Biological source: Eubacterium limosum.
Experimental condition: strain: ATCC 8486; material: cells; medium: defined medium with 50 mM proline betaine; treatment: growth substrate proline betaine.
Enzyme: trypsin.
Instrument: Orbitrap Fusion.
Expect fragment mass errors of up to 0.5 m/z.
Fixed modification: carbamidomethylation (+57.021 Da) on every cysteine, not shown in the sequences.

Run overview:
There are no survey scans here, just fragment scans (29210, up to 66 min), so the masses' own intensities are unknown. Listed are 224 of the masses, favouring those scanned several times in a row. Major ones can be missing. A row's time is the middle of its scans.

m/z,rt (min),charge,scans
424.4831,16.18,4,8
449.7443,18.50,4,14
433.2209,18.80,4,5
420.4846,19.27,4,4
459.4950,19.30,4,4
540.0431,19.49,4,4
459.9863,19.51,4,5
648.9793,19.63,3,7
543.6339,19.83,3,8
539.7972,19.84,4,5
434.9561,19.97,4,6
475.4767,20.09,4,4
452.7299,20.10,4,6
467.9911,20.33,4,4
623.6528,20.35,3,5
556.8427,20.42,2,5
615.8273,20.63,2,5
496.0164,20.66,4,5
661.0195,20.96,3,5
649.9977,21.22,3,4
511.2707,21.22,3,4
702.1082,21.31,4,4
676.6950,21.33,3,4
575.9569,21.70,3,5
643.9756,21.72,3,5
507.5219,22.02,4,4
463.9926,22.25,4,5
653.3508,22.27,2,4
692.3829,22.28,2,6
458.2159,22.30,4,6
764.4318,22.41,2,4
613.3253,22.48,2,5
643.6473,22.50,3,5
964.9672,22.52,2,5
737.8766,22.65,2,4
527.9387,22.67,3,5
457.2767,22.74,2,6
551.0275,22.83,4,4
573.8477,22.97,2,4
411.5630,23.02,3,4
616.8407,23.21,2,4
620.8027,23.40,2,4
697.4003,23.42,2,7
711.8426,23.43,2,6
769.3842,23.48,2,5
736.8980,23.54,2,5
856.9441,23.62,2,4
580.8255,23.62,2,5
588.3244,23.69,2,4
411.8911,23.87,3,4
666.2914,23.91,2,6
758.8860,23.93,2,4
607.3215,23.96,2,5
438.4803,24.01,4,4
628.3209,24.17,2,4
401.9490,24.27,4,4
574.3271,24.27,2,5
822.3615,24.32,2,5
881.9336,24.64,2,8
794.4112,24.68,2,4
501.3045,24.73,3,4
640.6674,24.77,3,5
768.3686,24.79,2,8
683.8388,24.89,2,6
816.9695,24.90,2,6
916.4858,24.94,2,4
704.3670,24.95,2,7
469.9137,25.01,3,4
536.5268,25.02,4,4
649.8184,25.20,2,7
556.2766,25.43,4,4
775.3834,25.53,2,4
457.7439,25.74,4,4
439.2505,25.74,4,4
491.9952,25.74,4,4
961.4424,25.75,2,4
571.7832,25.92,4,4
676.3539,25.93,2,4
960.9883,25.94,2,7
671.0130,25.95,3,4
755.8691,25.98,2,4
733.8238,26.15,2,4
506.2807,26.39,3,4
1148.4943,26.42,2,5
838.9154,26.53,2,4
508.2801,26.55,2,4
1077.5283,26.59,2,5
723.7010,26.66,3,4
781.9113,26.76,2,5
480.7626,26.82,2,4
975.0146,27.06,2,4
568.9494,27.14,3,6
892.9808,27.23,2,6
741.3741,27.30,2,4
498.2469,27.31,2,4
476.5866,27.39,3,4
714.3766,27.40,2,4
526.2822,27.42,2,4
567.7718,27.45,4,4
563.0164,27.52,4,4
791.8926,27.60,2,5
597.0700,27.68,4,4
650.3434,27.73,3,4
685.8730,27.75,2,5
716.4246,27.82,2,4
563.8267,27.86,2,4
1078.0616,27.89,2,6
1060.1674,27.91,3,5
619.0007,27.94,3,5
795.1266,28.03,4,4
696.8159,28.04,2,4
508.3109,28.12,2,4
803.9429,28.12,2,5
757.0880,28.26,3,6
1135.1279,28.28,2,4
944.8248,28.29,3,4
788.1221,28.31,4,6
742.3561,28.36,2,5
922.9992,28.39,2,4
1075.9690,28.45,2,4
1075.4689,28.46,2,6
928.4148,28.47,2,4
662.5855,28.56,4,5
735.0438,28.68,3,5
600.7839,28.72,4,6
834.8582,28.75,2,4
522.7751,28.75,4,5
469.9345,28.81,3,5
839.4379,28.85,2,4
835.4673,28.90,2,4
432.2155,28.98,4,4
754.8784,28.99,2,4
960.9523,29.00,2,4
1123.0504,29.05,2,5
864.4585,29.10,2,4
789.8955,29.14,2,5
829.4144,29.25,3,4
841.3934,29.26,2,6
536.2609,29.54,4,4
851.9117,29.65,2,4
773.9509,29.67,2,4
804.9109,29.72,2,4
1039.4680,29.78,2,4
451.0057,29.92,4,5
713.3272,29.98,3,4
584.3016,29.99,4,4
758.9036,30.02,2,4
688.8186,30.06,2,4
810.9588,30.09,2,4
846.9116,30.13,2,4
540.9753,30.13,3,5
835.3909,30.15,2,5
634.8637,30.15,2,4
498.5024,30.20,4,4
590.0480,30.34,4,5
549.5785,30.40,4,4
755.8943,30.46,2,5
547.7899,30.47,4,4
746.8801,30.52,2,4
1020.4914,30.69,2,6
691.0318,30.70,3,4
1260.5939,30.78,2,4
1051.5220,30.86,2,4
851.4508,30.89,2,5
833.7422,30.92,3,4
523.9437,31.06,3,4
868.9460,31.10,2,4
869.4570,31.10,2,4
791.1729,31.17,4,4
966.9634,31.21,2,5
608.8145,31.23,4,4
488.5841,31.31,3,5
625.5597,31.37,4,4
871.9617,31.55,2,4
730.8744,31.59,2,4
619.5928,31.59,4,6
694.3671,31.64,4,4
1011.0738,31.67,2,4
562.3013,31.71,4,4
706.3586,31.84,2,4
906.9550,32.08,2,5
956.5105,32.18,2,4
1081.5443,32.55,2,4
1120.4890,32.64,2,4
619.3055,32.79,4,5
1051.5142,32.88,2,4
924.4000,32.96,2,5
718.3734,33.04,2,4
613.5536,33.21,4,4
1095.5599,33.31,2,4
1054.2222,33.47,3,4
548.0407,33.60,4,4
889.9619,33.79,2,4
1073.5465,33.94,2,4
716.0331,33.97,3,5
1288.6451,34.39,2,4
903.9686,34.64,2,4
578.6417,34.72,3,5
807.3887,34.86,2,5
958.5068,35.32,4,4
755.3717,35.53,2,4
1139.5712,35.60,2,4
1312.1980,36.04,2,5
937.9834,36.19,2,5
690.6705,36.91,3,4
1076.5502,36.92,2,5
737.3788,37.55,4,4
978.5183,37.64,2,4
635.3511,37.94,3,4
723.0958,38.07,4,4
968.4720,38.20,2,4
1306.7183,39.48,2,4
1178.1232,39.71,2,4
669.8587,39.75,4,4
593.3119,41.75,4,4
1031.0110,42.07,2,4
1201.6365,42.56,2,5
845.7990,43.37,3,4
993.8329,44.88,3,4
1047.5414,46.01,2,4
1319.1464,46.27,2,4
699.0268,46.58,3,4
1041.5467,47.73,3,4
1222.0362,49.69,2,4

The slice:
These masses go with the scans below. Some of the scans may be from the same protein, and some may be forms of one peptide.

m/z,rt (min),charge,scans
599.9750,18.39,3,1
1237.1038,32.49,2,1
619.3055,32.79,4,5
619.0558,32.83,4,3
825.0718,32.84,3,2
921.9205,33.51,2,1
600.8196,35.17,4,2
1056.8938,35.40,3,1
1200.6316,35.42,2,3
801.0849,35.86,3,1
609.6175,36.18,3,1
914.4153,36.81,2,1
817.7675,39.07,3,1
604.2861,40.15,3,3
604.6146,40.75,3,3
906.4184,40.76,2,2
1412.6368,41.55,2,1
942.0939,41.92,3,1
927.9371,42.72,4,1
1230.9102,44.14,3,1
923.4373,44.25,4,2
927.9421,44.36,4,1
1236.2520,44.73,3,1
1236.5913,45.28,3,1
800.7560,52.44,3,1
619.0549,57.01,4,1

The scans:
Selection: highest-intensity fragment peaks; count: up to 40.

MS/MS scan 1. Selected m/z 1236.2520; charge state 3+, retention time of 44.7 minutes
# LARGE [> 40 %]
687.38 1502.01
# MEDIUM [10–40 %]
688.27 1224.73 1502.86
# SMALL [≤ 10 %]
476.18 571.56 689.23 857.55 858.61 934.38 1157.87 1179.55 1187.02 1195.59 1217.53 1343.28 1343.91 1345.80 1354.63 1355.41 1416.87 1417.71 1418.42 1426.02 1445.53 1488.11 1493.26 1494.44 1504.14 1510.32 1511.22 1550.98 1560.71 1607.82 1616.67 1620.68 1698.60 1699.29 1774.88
Interpreted peaks:
476.18,y(4)
687.38,y(6)
857.55,y(8)
1620.68,y(15)
1195.59,b(21)^2
1416.87,b(25)-H2O^2
1502.01,b(27)-H2O^2
688.27,y(6) isotope
858.61,y(8) isotope
Peptide: M[+15.9949]DVLLPLFDDADPTWELVAMTCDNAGIPNTVEK
Assignment confidence: likely, 80%
Also possible: MDVLLPLFDDADPTWELVAM[+15.9949]TCDNAGIPNTVEK - unlikely, 5%

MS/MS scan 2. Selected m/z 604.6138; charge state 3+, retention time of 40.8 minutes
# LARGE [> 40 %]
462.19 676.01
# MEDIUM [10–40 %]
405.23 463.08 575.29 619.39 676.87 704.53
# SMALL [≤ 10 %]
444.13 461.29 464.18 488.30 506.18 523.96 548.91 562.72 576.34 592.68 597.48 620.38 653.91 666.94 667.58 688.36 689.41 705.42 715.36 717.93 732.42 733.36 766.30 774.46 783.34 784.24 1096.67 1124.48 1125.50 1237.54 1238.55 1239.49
Interpreted peaks:
405.23,y(3)
462.19,y(4)
575.29,y(5)
688.36,y(6)
523.96,y(10)^2
597.48,y(11)^2
653.91,y(12)^2
717.93,y(14)^2
783.34,y(15)^2
506.18,b(5)
766.30,b(7)
1124.48,b(11)
562.72,b(11)^2
1237.54,b(12)
676.01,b(13)^2
704.53,b(14)^2
444.13,y(4)-H2O
666.94,b(13)-H2O^2
619.39,b(12)^2 or b(6)
463.08,y(4) isotope
576.34,y(5) isotope
1125.50,b(11) isotope
1238.55,b(12) isotope
Peptide: DMMGAIFATDALLGN[+0.9840]DR
Assignment confidence: probable, 95%
Also possible: n/a

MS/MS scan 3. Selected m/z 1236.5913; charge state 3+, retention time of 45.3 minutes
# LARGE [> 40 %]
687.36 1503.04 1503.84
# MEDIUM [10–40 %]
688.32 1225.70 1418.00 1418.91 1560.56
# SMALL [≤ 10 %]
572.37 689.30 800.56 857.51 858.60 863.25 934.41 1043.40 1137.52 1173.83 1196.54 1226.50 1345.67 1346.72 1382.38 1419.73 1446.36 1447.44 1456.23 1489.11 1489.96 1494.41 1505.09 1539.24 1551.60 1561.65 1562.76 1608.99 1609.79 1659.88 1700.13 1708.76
Interpreted peaks:
687.36,y(6)
800.56,y(7)
857.51,y(8)
1345.67,b(12)
688.32,y(6) isotope
858.60,y(8) isotope
1346.72,b(12) isotope
Peptide: MDVLLPLFDDADPTWELVAM[+15.9949]TCDNAGIPNTVEK with an M+1 precursor
Assignment confidence: possible, 45%
Also possible: MDVLLPLFDDADPTWELVAM[+15.9949]TCDN[+0.9840]AGIPNTVEK - unlikely, 10%; M[+15.9949]DVLLPLFDDADPTWELVAMTCDNAGIPNTVEK with an M+1 precursor - unlikely, 5%

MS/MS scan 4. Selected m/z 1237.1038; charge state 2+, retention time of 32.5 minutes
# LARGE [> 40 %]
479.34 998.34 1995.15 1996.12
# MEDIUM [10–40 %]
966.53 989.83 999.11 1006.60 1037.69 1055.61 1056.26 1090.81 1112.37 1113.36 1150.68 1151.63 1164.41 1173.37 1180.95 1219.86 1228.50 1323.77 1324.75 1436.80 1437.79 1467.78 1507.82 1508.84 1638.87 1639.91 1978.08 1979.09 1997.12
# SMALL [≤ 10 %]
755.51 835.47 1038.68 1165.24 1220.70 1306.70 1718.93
Interpreted peaks:
755.51,y(6)
1006.60,y(8)
1323.77,y(11)
1436.80,y(12)
1507.82,y(13)
1638.87,y(14)
1995.15,y(17)
998.34,y(17)^2
1055.61,y(18)^2
1112.37,y(19)^2
1180.95,y(20)^2
479.34,b(4)
835.47,b(7)
966.53,b(8)
1037.69,b(9)
1150.68,b(10)
1467.78,b(13)
1718.93,b(15)
1090.81,b(19)^2
1164.41,b(20)^2
1306.70,y(11)-NH3
1978.08,y(17)-NH3
1228.50,precursor-H2O^2
1038.68,b(9) isotope
1151.63,b(10) isotope
1324.75,y(11) isotope
1437.79,y(12) isotope
1508.84,y(13) isotope
1639.91,y(14) isotope
1979.09,y(17)-NH3 isotope
1996.12,y(17) isotope
Peptide: IHIDPCVMALSTENHSFLNFK
Assignment confidence: confident, 99%
Also possible: n/a

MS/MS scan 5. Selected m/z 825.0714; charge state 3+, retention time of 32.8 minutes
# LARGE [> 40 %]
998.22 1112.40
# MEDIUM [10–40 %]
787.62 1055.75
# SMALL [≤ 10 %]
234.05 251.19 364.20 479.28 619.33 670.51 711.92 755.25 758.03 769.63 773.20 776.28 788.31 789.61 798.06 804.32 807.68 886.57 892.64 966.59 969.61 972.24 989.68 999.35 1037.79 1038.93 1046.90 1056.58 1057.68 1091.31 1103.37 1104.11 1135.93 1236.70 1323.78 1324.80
The same neutral mass as scan 4, at another charge and at about the same time. Recurring here: scan 4's b(4), b(8), y(6), y(11), y(17)^2, y(18)^2 and y(19)^2.
Interpreted peaks:
755.25,y(6)
892.64,y(7)
1236.70,y(10)
1323.78,y(11)
998.22,y(17)^2
1055.75,y(18)^2
1112.40,y(19)^2
787.62,y(20)^3
251.19,b(2)
364.20,b(3)
479.28,b(4)
966.59,b(8)
1324.80,y(11) isotope
Peptide: IHIDPCVMALSTENHSFLNFK
Assignment confidence: confident, 99%
Also possible: n/a

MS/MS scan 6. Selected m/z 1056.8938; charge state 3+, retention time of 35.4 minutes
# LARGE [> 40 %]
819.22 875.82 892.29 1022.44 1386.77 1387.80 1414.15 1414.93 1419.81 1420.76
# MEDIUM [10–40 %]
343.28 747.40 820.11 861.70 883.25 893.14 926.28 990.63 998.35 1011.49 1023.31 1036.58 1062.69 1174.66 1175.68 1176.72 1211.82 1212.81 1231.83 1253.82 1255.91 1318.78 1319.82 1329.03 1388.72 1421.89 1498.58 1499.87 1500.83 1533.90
Interpreted peaks:
343.28,y(3)
747.40,y(7)
1231.83,y(12)
1318.78,y(13)
1419.81,y(14)
892.29,y(17)^2
990.63,y(27)^3
1011.49,b(9)
1386.77,b(12)
1499.87,b(13)
819.22,b(14)^2
875.82,b(15)^2
926.28,b(16)^2
1211.82,b(22)^2
1329.03,b(24)^2
1414.15,b(26)^2
883.25,y(17)-H2O^2
1319.82,b(24)-H2O^2
998.35,y(19)^2 or b(18)^2
1174.66,y(11) or b(10)
1387.80,b(12) isotope
1420.76,y(14) isotope
1500.83,b(13) isotope
Peptide: AEIEGIREIYPDIHITSGLSNISFGLPAR
Assignment confidence: probable, 90%
Also possible: n/a

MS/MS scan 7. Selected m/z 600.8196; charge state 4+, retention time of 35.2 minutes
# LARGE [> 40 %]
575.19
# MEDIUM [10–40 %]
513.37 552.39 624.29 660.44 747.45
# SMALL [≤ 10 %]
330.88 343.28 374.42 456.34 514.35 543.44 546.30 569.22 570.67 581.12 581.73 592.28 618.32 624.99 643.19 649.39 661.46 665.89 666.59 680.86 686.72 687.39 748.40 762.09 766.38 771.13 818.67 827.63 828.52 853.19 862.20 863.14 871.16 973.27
Compared with scan 6, this peptide measures about 768.41 Da lighter. Recurring here: scan 6's y(3) and y(7). Moved by the same mass: that scan's b(12) to 618.32 (b(5) here).
Interpreted peaks:
343.28,y(3)
456.34,y(4)
513.37,y(5)
660.44,y(6)
747.45,y(7)
618.32,b(5)
771.13,b(14)^2
871.16,b(16)^2
514.35,y(5) isotope
748.40,y(7) isotope
Peptide: EIYPDIHITSGLSNISFGLPAR
Assignment confidence: probable, 90%
Also possible: n/a

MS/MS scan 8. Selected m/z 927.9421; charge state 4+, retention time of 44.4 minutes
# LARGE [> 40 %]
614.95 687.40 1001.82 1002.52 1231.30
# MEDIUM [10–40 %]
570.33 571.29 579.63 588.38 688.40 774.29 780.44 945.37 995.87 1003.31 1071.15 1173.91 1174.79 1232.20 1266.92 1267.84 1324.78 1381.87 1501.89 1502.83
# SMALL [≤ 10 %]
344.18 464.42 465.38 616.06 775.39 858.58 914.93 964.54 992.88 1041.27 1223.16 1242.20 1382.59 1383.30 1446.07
Interpreted peaks:
687.40,y(6)
1173.91,y(21)^2
1231.30,y(22)^2
1381.87,y(25)^2
588.38,b(5)
945.37,b(8)
1446.07,y(26)-H2O^2
1502.83,y(27)-H2O^2
570.33,b(5)-H2O
1501.89,b(27)-H2O^2
344.18,b(3)-H2O or y(6)^2
780.44,b(7)-H2O or b(14)^2
1266.92,y(23)^2 or b(22)-H2O^2
571.29,b(5)-H2O isotope
688.40,y(6) isotope
Peptide: M[+15.9949]DVLLPLFDDADPTWELVAMTCDNAGIPNTVEK with an M+2 precursor
Assignment confidence: probable, 85%
Also possible: n/a

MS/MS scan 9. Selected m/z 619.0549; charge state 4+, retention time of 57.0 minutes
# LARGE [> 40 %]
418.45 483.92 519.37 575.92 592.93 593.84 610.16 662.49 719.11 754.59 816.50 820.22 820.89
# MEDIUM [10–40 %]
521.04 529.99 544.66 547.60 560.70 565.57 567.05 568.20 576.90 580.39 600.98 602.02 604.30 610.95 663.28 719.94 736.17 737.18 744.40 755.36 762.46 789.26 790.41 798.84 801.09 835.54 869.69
Interpreted peaks:
662.49,y(11)^2
719.11,y(12)^2
754.59,y(13)^2
820.22,y(14)^2
869.69,y(15)^2
736.17,b(6)
835.54,b(7)
418.45,b(7)^2
483.92,b(8)^2
519.37,b(9)^2
575.92,b(10)^2
Peptide: IHIDPCVMALSTENHSFLNFK
Assignment confidence: probable, 90%
Also possible: n/a

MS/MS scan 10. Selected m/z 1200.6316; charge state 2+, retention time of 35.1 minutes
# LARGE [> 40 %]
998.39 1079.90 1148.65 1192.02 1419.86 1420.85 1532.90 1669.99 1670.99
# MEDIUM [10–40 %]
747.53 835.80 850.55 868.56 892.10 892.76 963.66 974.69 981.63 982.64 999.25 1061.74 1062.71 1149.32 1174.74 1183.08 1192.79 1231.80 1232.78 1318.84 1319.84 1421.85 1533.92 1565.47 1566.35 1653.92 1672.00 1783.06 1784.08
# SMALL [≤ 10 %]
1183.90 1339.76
Compared with scan 6, the neutral mass is about 768.41 Da lighter. The peaks in common include that scan's y(7), y(12), y(13), y(14) and y(17)^2.
Interpreted peaks:
747.53,y(7)
974.69,y(9)
1061.74,y(10)
1174.74,y(11)
1231.80,y(12)
1318.84,y(13)
1419.86,y(14)
1532.90,y(15)
1669.99,y(16)
835.80,y(16)^2
1783.06,y(17)
892.10,y(17)^2
998.39,y(19)^2
1079.90,y(20)^2
868.56,b(7)
981.63,b(8)
1339.76,b(12)
1653.92,b(15)
850.55,b(7)-H2O
963.66,b(8)-H2O
1192.02,precursor-H2O^2
982.64,b(8) isotope
1062.71,y(10) isotope
1232.78,y(12) isotope
1319.84,y(13) isotope
1420.85,y(14) isotope
1533.92,y(15) isotope
1670.99,y(16) isotope
1784.08,y(17) isotope
Peptide: EIYPDIHITSGLSNISFGLPAR
Assignment confidence: confident, 99%
Also possible: n/a

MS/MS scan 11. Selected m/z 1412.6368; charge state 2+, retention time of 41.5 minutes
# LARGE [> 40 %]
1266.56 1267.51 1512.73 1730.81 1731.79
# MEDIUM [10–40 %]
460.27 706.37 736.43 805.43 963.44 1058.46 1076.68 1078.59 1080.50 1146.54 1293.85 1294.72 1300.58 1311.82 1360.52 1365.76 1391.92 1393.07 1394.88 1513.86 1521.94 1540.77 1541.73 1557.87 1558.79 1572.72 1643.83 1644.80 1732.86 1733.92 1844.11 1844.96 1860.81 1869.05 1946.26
Interpreted peaks:
460.27,y(4)
706.37,y(6)
805.43,y(7)
1078.59,y(10)
1266.56,y(12)
1365.76,y(13)
1512.73,y(14)
1643.83,y(15)
1730.81,y(16)
1844.11,y(17)
1311.82,b(11)
1557.87,b(13)
1860.81,b(16)
1076.68,b(9)-NH3
1294.72,b(11)-NH3
1540.77,b(13)-NH3
963.44,y(9) or b(8)-NH3
1267.51,y(12) isotope
1513.86,y(14) isotope
1541.73,b(13)-NH3 isotope
1558.79,b(13) isotope
1644.80,y(15) isotope
1731.79,y(16) isotope
1844.96,y(17) isotope
Peptide: LMNQNFMTLSMFVGMDSAVMDPTSR with an M+1 precursor
Assignment confidence: probable, 90%
Also possible: n/a

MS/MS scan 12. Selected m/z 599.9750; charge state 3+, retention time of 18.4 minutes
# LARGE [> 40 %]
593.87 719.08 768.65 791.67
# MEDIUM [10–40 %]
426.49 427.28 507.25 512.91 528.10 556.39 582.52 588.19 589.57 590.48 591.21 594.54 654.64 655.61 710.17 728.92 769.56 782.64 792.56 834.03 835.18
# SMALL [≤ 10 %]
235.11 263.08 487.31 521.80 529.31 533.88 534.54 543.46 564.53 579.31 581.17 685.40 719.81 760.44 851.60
Interpreted peaks:
487.31,y(4)
851.60,y(7)
426.49,y(7)^2
654.64,y(11)^2
719.08,y(12)^2
768.65,y(13)^2
512.91,y(13)^3
834.03,y(14)^2
556.39,y(14)^3
263.08,b(2)
533.88,b(9)-H2O^2
235.11,a(2)
593.87,precursor-H2O^3
Peptide: MMVEEAKKHNLTPNR
Assignment confidence: confident, 99%
Also possible: n/a

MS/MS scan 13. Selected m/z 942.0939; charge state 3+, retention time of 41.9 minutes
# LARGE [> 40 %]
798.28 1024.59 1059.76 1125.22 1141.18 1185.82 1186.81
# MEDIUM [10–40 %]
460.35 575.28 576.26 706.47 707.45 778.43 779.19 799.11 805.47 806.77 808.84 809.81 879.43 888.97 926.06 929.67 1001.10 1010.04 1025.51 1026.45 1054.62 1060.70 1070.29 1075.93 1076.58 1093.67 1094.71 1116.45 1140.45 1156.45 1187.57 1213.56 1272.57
Interpreted peaks:
460.35,y(4)
575.28,y(5)
706.47,y(6)
805.47,y(7)
879.43,b(7)
1093.67,b(9)
1010.04,b(18)^2
1059.76,b(19)^2
1125.22,b(20)^2
1076.58,b(9)-NH3
1001.10,b(18)-H2O^2
576.26,y(5) isotope
707.45,y(6) isotope
Peptide: LMNQNFMTLSMFVGMDSAVMDPTSR with an M+1 precursor
Assignment confidence: probable, 90%
Also possible: n/a

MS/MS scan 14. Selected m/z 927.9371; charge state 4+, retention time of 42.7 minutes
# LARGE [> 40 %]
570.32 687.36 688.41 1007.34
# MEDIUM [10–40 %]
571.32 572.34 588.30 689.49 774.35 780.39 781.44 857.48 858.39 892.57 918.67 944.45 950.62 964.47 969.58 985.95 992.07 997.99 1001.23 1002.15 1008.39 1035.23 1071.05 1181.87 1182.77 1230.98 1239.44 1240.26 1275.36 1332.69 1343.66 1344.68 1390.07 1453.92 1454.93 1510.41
Interpreted peaks:
687.36,y(6)
857.48,y(8)
1230.98,y(22)^2
588.30,b(5)
1390.07,b(24)^2
570.32,b(5)-H2O
1343.66,b(12)-H2O
1035.23,b(18)-H2O^2
780.39,b(7)-H2O or b(14)^2
571.32,b(5)-H2O isotope
688.41,y(6) isotope
858.39,y(8) isotope
Peptide: M[+15.9949]DVLLPLFDDADPTWELVAMTCDNAGIPNTVEK with an M+2 precursor
Assignment confidence: possible, 55%
Also possible: n/a

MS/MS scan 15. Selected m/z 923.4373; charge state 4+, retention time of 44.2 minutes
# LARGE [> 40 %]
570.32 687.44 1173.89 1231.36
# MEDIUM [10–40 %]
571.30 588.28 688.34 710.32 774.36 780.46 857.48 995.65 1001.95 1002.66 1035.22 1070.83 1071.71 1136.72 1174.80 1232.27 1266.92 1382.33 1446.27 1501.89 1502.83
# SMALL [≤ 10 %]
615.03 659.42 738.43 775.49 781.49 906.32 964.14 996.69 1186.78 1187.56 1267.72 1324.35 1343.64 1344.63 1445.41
Interpreted peaks:
687.44,y(6)
857.48,y(8)
659.42,y(12)^2
1173.89,y(21)^2
1231.36,y(22)^2
1266.92,y(23)^2
1324.35,y(24)^2
1382.33,b(24)^2
1446.27,b(26)^2 or y(26)-H2O^2
688.34,y(6) isotope
Peptide: MDVLLPLFDDADPTWELVAMTCDNAGIPNTVEK
Assignment confidence: probable, 90%
Also possible: n/a

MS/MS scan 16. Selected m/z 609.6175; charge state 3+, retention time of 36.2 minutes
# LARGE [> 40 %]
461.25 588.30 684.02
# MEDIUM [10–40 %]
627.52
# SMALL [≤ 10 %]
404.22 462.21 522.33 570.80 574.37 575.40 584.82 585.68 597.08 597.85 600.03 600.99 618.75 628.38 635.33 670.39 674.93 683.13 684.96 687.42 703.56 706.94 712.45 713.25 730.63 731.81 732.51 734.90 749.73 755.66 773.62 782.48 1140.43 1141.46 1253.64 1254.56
Interpreted peaks:
404.22,y(3)
461.25,y(4)
574.37,y(5)
687.42,y(6)
635.33,b(6)
1140.43,b(11)
570.80,b(11)^2
1253.64,b(12)
627.52,b(12)^2
684.02,b(13)^2
712.45,b(14)^2
674.93,b(13)-H2O^2
462.21,y(4) isotope
575.40,y(5) isotope
1141.46,b(11) isotope
1254.56,b(12) isotope
Peptide: DMM[+15.9949]GAIFATDALLGNDR
Assignment confidence: possible, 50%
Also possible: DM[+15.9949]MGAIFATDALLGNDR - possible, 40%

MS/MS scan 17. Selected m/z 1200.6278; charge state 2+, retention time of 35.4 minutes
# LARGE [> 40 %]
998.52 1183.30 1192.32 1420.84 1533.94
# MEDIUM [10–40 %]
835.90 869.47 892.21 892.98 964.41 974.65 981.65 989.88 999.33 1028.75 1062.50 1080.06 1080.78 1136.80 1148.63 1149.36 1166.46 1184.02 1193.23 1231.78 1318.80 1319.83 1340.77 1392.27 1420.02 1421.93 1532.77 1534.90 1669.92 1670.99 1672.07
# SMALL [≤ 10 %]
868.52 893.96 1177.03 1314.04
Same precursor as scan 10 and at about the same time. Shared peaks include that scan's y(9), y(12), y(13), y(14), y(15), y(16), y(17)^2 and y(19)^2.
Interpreted peaks:
974.65,y(9)
1231.78,y(12)
1318.80,y(13)
1420.02,y(14)
1532.77,y(15)
1669.92,y(16)
892.21,y(17)^2
998.52,y(19)^2
868.52,b(7)
981.65,b(8)
Peptide: EIYPDIHITSGLSNISFGLPAR
Assignment confidence: probable, 90%
Also possible: n/a

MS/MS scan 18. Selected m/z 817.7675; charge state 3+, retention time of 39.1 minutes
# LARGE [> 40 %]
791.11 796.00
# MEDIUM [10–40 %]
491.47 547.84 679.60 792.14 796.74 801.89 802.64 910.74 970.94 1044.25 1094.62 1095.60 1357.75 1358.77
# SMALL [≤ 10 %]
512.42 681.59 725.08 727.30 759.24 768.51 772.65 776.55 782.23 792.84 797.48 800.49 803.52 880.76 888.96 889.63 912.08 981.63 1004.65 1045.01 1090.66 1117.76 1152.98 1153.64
Interpreted peaks:
512.42,y(4)
1090.66,y(9)
1357.75,y(12)
679.60,y(12)^2
910.74,b(8)
981.63,b(9)
491.47,b(9)^2
1094.62,b(10)
547.84,b(10)^2
681.59,b(13)^2
725.08,b(14)^2
768.51,b(15)^2
888.96,b(17)^2
970.94,b(18)^2
1044.25,b(19)^2
1117.76,b(20)^2
1095.60,b(10) isotope
1358.77,y(12) isotope
Peptide: RVPAEDIEAIPGISSLQYFFAK
Assignment confidence: confident, 99%
Also possible: n/a

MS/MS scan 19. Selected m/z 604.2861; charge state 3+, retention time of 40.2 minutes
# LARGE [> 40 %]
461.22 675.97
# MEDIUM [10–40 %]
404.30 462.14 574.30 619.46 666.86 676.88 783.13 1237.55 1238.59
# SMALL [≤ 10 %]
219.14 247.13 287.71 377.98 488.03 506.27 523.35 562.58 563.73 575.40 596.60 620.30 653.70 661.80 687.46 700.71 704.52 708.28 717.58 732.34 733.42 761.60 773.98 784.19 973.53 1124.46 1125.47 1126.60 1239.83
Against scan 2, the neutral mass is about 0.98 Da lighter. Shared peaks include that scan's b(5), b(11), b(12), b(13)^2, b(14)^2, y(14)^2 and y(15)^2.
Interpreted peaks:
404.30,y(3)
461.22,y(4)
574.30,y(5)
287.71,y(5)^2
687.46,y(6)
488.03,y(9)^2
523.35,y(10)^2
717.58,y(14)^2
783.13,y(15)^2
247.13,b(2)
506.27,b(5)
1124.46,b(11)
1237.55,b(12)
619.46,b(12)^2
675.97,b(13)^2
704.52,b(14)^2
761.60,b(15)^2
773.98,y(15)-H2O^2
666.86,b(13)-H2O^2
219.14,a(2)
462.14,y(4) isotope
575.40,y(5) isotope
1125.47,b(11) isotope
1238.59,b(12) isotope
Peptide: DMMGAIFATDALLGNDR
Assignment confidence: confident, 99%
Also possible: n/a

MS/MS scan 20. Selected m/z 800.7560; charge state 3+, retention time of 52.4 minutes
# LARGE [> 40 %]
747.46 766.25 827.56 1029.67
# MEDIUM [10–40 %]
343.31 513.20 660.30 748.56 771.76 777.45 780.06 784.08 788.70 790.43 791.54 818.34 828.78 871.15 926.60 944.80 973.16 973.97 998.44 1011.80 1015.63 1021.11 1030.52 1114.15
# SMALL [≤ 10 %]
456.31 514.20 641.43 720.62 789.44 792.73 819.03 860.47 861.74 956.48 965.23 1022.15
Same neutral mass as scan 7, at another charge, but 17 min later. Recurring here: that scan's b(16)^2, y(3), y(4), y(5), y(6) and y(7).
Interpreted peaks:
343.31,y(3)
456.31,y(4)
513.20,y(5)
660.30,y(6)
747.46,y(7)
860.47,y(8)
998.44,y(19)^2
827.56,b(15)^2
871.15,b(16)^2
944.80,b(17)^2
973.16,b(18)^2
1029.67,b(19)^2
956.48,y(9)-H2O
748.56,y(7) isotope
Peptide: EIYPDIHITSGLSNISFGLPAR
Assignment confidence: probable, 90%
Also possible: n/a

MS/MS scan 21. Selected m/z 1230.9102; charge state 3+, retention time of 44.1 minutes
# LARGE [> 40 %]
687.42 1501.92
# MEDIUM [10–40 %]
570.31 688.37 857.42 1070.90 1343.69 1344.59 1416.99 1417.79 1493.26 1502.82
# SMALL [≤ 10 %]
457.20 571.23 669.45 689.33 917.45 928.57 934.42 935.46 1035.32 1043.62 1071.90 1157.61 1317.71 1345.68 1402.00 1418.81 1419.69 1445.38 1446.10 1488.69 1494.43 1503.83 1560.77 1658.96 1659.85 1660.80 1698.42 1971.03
Interpreted peaks:
687.42,y(6)
857.42,y(8)
928.57,y(9)
1157.61,y(11)
1317.71,y(12)
1417.79,b(25)^2
1658.96,b(30)^2
570.31,y(11)-H2O^2
688.37,y(6) isotope
Peptide: MDVLLPLFDDADPTWELVAMTCDNAGIPNTVEK
Assignment confidence: probable, 90%
Also possible: n/a

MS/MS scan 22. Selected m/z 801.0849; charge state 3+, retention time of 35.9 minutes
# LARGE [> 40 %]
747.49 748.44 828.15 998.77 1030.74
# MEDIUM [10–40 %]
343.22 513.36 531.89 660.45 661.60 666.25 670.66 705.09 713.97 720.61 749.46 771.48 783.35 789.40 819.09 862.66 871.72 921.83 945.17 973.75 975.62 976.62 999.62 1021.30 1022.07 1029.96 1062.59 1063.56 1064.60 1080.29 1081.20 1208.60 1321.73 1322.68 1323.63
Compared with scan 7, the neutral mass is about 0.98 Da heavier. Recurring here: scan 7's b(14)^2, y(3), y(5), y(6) and y(7).
Interpreted peaks:
343.22,y(3)
513.36,y(5)
660.45,y(6)
747.49,y(7)
975.62,y(9)
1062.59,y(10)
531.89,y(10)^2
998.77,y(19)^2
666.25,y(19)^3
1080.29,y(20)^2
720.61,y(20)^3
670.66,b(12)^2
713.97,b(13)^2
771.48,b(14)^2
828.15,b(15)^2
871.72,b(16)^2
945.17,b(17)^2
973.75,b(18)^2
1029.96,b(19)^2
1064.60,b(9)-H2O
1208.60,b(11)-H2O
1321.73,b(12)-H2O
705.09,b(13)-H2O^2
819.09,b(15)-H2O^2
862.66,b(16)-H2O^2
1021.30,b(19)-H2O^2
748.44,y(7) isotope
976.62,y(9) isotope
1063.56,y(10) isotope
Peptide: EIYPDIHITSGLSN[+0.9840]ISFGLPAR
Assignment confidence: probable, 90%
Also possible: n/a

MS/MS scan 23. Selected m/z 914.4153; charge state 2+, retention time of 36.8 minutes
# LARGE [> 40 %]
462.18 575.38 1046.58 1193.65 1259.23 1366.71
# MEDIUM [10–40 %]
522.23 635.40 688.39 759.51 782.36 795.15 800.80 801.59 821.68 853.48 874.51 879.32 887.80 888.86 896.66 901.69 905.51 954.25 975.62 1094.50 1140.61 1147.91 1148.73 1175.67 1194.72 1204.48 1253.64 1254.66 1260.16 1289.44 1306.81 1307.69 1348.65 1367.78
Compared with scan 2, this peptide measures about 16.00 Da heavier. Shared peaks include scan 2's y(4), y(5) and y(6). Moved by the same mass: scan 2's b(5) to 522.23, b(7) to 782.36, b(11) to 1140.61, b(12) to 1253.64.
Interpreted peaks:
462.18,y(4)
575.38,y(5)
688.39,y(6)
759.51,y(7)
874.51,y(8)
975.62,y(9)
1046.58,y(10)
1193.65,y(11)
1306.81,y(12)
522.23,b(5)
635.40,b(6)
782.36,b(7)
853.48,b(8)
1140.61,b(11)
1253.64,b(12)
1366.71,b(13)
1175.67,y(11)-H2O
1348.65,b(13)-H2O
905.51,precursor-H2O^2
1194.72,y(11) isotope
1254.66,b(12) isotope
1307.69,y(12) isotope
1367.78,b(13) isotope
Peptide: DM[+15.9949]MGAIFATDALLGN[+0.9840]DR
Assignment confidence: possible, 55%
Also possible: DMM[+15.9949]GAIFATDALLGN[+0.9840]DR - possible, 40%

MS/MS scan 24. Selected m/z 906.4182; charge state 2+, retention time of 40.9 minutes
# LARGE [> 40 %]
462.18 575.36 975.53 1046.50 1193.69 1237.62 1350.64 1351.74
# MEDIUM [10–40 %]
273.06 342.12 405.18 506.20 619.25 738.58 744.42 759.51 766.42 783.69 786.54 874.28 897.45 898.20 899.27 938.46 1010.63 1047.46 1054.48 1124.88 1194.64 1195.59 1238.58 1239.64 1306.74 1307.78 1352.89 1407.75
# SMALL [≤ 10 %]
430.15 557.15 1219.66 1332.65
The same neutral mass as scan 2, in a different charge state and at about the same time. Recurring here: that scan's b(5), b(7), b(12), y(3), y(4), y(5) and y(15)^2.
Interpreted peaks:
405.18,y(3)
462.18,y(4)
575.36,y(5)
759.51,y(7)
874.28,y(8)
975.53,y(9)
1046.50,y(10)
1193.69,y(11)
1306.74,y(12)
783.69,y(15)^2
506.20,b(5)
619.25,b(6)
766.42,b(7)
938.46,b(9)
1237.62,b(12)
1350.64,b(13)
1407.75,b(14)
273.06,y(2)-NH3
1219.66,b(12)-H2O
1332.65,b(13)-H2O
897.45,precursor-H2O^2
898.20,precursor-NH3^2
1047.46,y(10) isotope
1194.64,y(11) isotope
1238.58,b(12) isotope
1351.74,b(13) isotope
Peptide: DMMGAIFATDALLGN[+0.9840]DR
Assignment confidence: probable, 95%
Also possible: n/a

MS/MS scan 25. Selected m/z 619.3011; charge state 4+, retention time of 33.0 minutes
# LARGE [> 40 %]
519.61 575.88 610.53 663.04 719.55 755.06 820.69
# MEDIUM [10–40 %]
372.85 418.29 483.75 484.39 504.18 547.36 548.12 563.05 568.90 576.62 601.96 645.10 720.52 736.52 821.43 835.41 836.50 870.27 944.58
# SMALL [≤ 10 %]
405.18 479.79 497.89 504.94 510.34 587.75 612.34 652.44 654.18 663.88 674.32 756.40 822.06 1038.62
Compared with scan 9, this peptide measures about 0.98 Da heavier. Shared peaks include that scan's b(7), b(7)^2, b(8)^2, b(9)^2, b(10)^2, y(12)^2, y(13)^2 and y(14)^2.
Interpreted peaks:
756.40,y(6)
568.90,y(9)^2
663.04,y(11)^2
719.55,y(12)^2
755.06,y(13)^2
820.69,y(14)^2
547.36,y(14)^3
870.27,y(15)^2
736.52,b(6)
835.41,b(7)
418.29,b(7)^2
483.75,b(8)^2
519.61,b(9)^2
575.88,b(10)^2
652.44,y(5)-NH3
610.53,b(11)-H2O^2 or y(10)-H2O^2
836.50,b(7) isotope
Peptide: IHIDPCVMALSTENHSFLN[+0.9840]FK
Assignment confidence: likely, 75%
Also possible: IHIDPCVMALSTEN[+0.9840]HSFLNFK - unlikely, 5%

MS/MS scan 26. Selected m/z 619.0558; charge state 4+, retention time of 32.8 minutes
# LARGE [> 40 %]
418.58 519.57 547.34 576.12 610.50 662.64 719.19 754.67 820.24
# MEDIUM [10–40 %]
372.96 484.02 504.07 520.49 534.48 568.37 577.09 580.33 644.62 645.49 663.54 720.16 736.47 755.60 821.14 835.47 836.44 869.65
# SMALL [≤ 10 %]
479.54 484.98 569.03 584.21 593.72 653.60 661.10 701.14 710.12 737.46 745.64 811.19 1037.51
The same precursor as scan 9, but 24 min earlier. Shared peaks include that scan's b(8)^2, b(9)^2, b(10)^2, y(11)^2, y(12)^2, y(13)^2, y(14)^2 and y(15)^2.
Interpreted peaks:
504.07,y(8)^2
568.37,y(9)^2
662.64,y(11)^2
719.19,y(12)^2
754.67,y(13)^2
820.24,y(14)^2
547.34,y(14)^3
869.65,y(15)^2
580.33,y(15)^3
736.47,b(6)
835.47,b(7)
418.58,b(7)^2
484.02,b(8)^2
1037.51,b(9)
519.57,b(9)^2
576.12,b(10)^2
653.60,y(11)-H2O^2
710.12,y(12)-H2O^2
745.64,y(13)-H2O^2
811.19,y(14)-H2O^2
661.10,b(12)-H2O^2
737.46,b(6) isotope
836.44,b(7) isotope
Peptide: IHIDPCVMALSTENHSFLNFK
Assignment confidence: confident, 99%
Also possible: n/a

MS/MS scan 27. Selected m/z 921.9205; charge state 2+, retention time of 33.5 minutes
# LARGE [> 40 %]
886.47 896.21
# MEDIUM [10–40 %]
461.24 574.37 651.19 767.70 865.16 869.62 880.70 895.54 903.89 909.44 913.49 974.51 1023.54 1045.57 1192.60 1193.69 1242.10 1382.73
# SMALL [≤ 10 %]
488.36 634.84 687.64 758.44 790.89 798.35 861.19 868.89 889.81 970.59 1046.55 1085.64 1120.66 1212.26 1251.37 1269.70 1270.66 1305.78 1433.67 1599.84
Against scan 19, this peptide measures about 31.99 Da heavier. Recurring here: scan 19's y(4) and y(5). Moved by the same mass: scan 19's b(12) to 1269.70.
Interpreted peaks:
461.24,y(4)
574.37,y(5)
758.44,y(7)
974.51,y(9)
1045.57,y(10)
1192.60,y(11)
1305.78,y(12)
1433.67,y(14)
790.89,y(15)^2
651.19,b(6)
798.35,b(7)
970.59,b(9)
1269.70,b(12)
1382.73,b(13)
1046.55,y(10) isotope
1193.69,y(11) isotope
1270.66,b(12) isotope
Peptide: DM[+15.9949]M[+15.9949]GAIFATDALLGNDR
Assignment confidence: confident, 99%
Also possible: n/a

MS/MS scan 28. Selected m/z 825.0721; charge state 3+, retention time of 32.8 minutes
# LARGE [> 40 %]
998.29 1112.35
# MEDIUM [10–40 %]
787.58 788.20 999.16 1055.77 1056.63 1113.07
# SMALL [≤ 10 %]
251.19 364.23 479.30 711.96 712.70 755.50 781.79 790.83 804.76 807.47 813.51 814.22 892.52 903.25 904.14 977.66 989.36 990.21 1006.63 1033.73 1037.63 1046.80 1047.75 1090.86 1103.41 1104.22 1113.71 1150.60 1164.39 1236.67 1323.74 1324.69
The same neutral mass as scan 4, in a different charge state and at about the same time. The peaks in common include scan 4's b(19)^2, b(20)^2, y(6), y(8), y(11), y(17)^2, y(18)^2 and y(19)^2.
Interpreted peaks:
755.50,y(6)
892.52,y(7)
1006.63,y(8)
1236.67,y(10)
1323.74,y(11)
998.29,y(17)^2
1055.77,y(18)^2
1112.35,y(19)^2
787.58,y(20)^3
251.19,b(2)
364.23,b(3)
479.30,b(4)
1150.60,b(10)
1033.73,b(18)^2
1090.86,b(19)^2
1164.39,b(20)^2
807.47,a(7)
1324.69,y(11) isotope
Peptide: IHIDPCVMALSTENHSFLNFK
Assignment confidence: confident, 99%
Also possible: n/a

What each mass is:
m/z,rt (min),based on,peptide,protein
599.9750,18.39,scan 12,MMVEEAKKHNLTPNR,mtqA
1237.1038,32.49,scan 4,IHIDPCVMALSTENHSFLNFK,mtqA
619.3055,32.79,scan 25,IHIDPCVMALSTENHSFLN[+0.9840]FK (uncertain),"mtqA, if the peptide is right"
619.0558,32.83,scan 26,IHIDPCVMALSTENHSFLNFK,mtqA
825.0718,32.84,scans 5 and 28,IHIDPCVMALSTENHSFLNFK,mtqA
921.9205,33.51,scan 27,DM[+15.9949]M[+15.9949]GAIFATDALLGNDR,mtqA
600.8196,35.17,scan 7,EIYPDIHITSGLSNISFGLPAR,mtqA
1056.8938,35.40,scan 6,AEIEGIREIYPDIHITSGLSNISFGLPAR,mtqA
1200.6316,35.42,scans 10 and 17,EIYPDIHITSGLSNISFGLPAR,mtqA
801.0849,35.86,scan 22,EIYPDIHITSGLSN[+0.9840]ISFGLPAR,mtqA
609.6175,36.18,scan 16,DMM[+15.9949]GAIFATDALLGNDR (site uncertain),mtqA
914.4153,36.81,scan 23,DM[+15.9949]MGAIFATDALLGN[+0.9840]DR (site uncertain),mtqA
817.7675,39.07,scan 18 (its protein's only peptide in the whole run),RVPAEDIEAIPGISSLQYFFAK,cbiE (rests on one peptide)
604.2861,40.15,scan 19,DMMGAIFATDALLGNDR,mtqA
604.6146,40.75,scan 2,DMMGAIFATDALLGN[+0.9840]DR,mtqA
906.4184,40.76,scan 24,DMMGAIFATDALLGN[+0.9840]DR,mtqA
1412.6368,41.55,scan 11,LMNQNFMTLSMFVGMDSAVMDPTSR with an M+1 precursor,mtqA
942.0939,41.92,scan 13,LMNQNFMTLSMFVGMDSAVMDPTSR with an M+1 precursor,mtqA
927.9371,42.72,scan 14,M[+15.9949]DVLLPLFDDADPTWELVAMTCDNAGIPNTVEK with an M+2 precursor (uncertain),"mtqA, if the peptide is right"
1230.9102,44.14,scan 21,MDVLLPLFDDADPTWELVAMTCDNAGIPNTVEK,mtqA
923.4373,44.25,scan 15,MDVLLPLFDDADPTWELVAMTCDNAGIPNTVEK,mtqA
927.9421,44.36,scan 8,M[+15.9949]DVLLPLFDDADPTWELVAMTCDNAGIPNTVEK with an M+2 precursor,mtqA
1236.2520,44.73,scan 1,M[+15.9949]DVLLPLFDDADPTWELVAMTCDNAGIPNTVEK (site uncertain),mtqA
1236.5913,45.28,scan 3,MDVLLPLFDDADPTWELVAM[+15.9949]TCDNAGIPNTVEK with an M+1 precursor (only a guess),"mtqA, if the peptide is right"
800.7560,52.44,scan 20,EIYPDIHITSGLSNISFGLPAR,mtqA
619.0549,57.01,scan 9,IHIDPCVMALSTENHSFLNFK,mtqA

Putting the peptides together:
- Scans 1, 2, 4, 5, 6, 7, 8, 9, 10, 11, 12, 13, 15, 16, 17, 19, 20, 21, 22, 23, 24, 26, 27 and 28: 7 peptides of Methylcorrinoid:tetrahydrofolate methyltransferase (mtqA, P0DX08). These scans cover residues 105-137, 144-208 and 210-251 of its 271 residues. Scans 3, 14 and 25 may belong here too.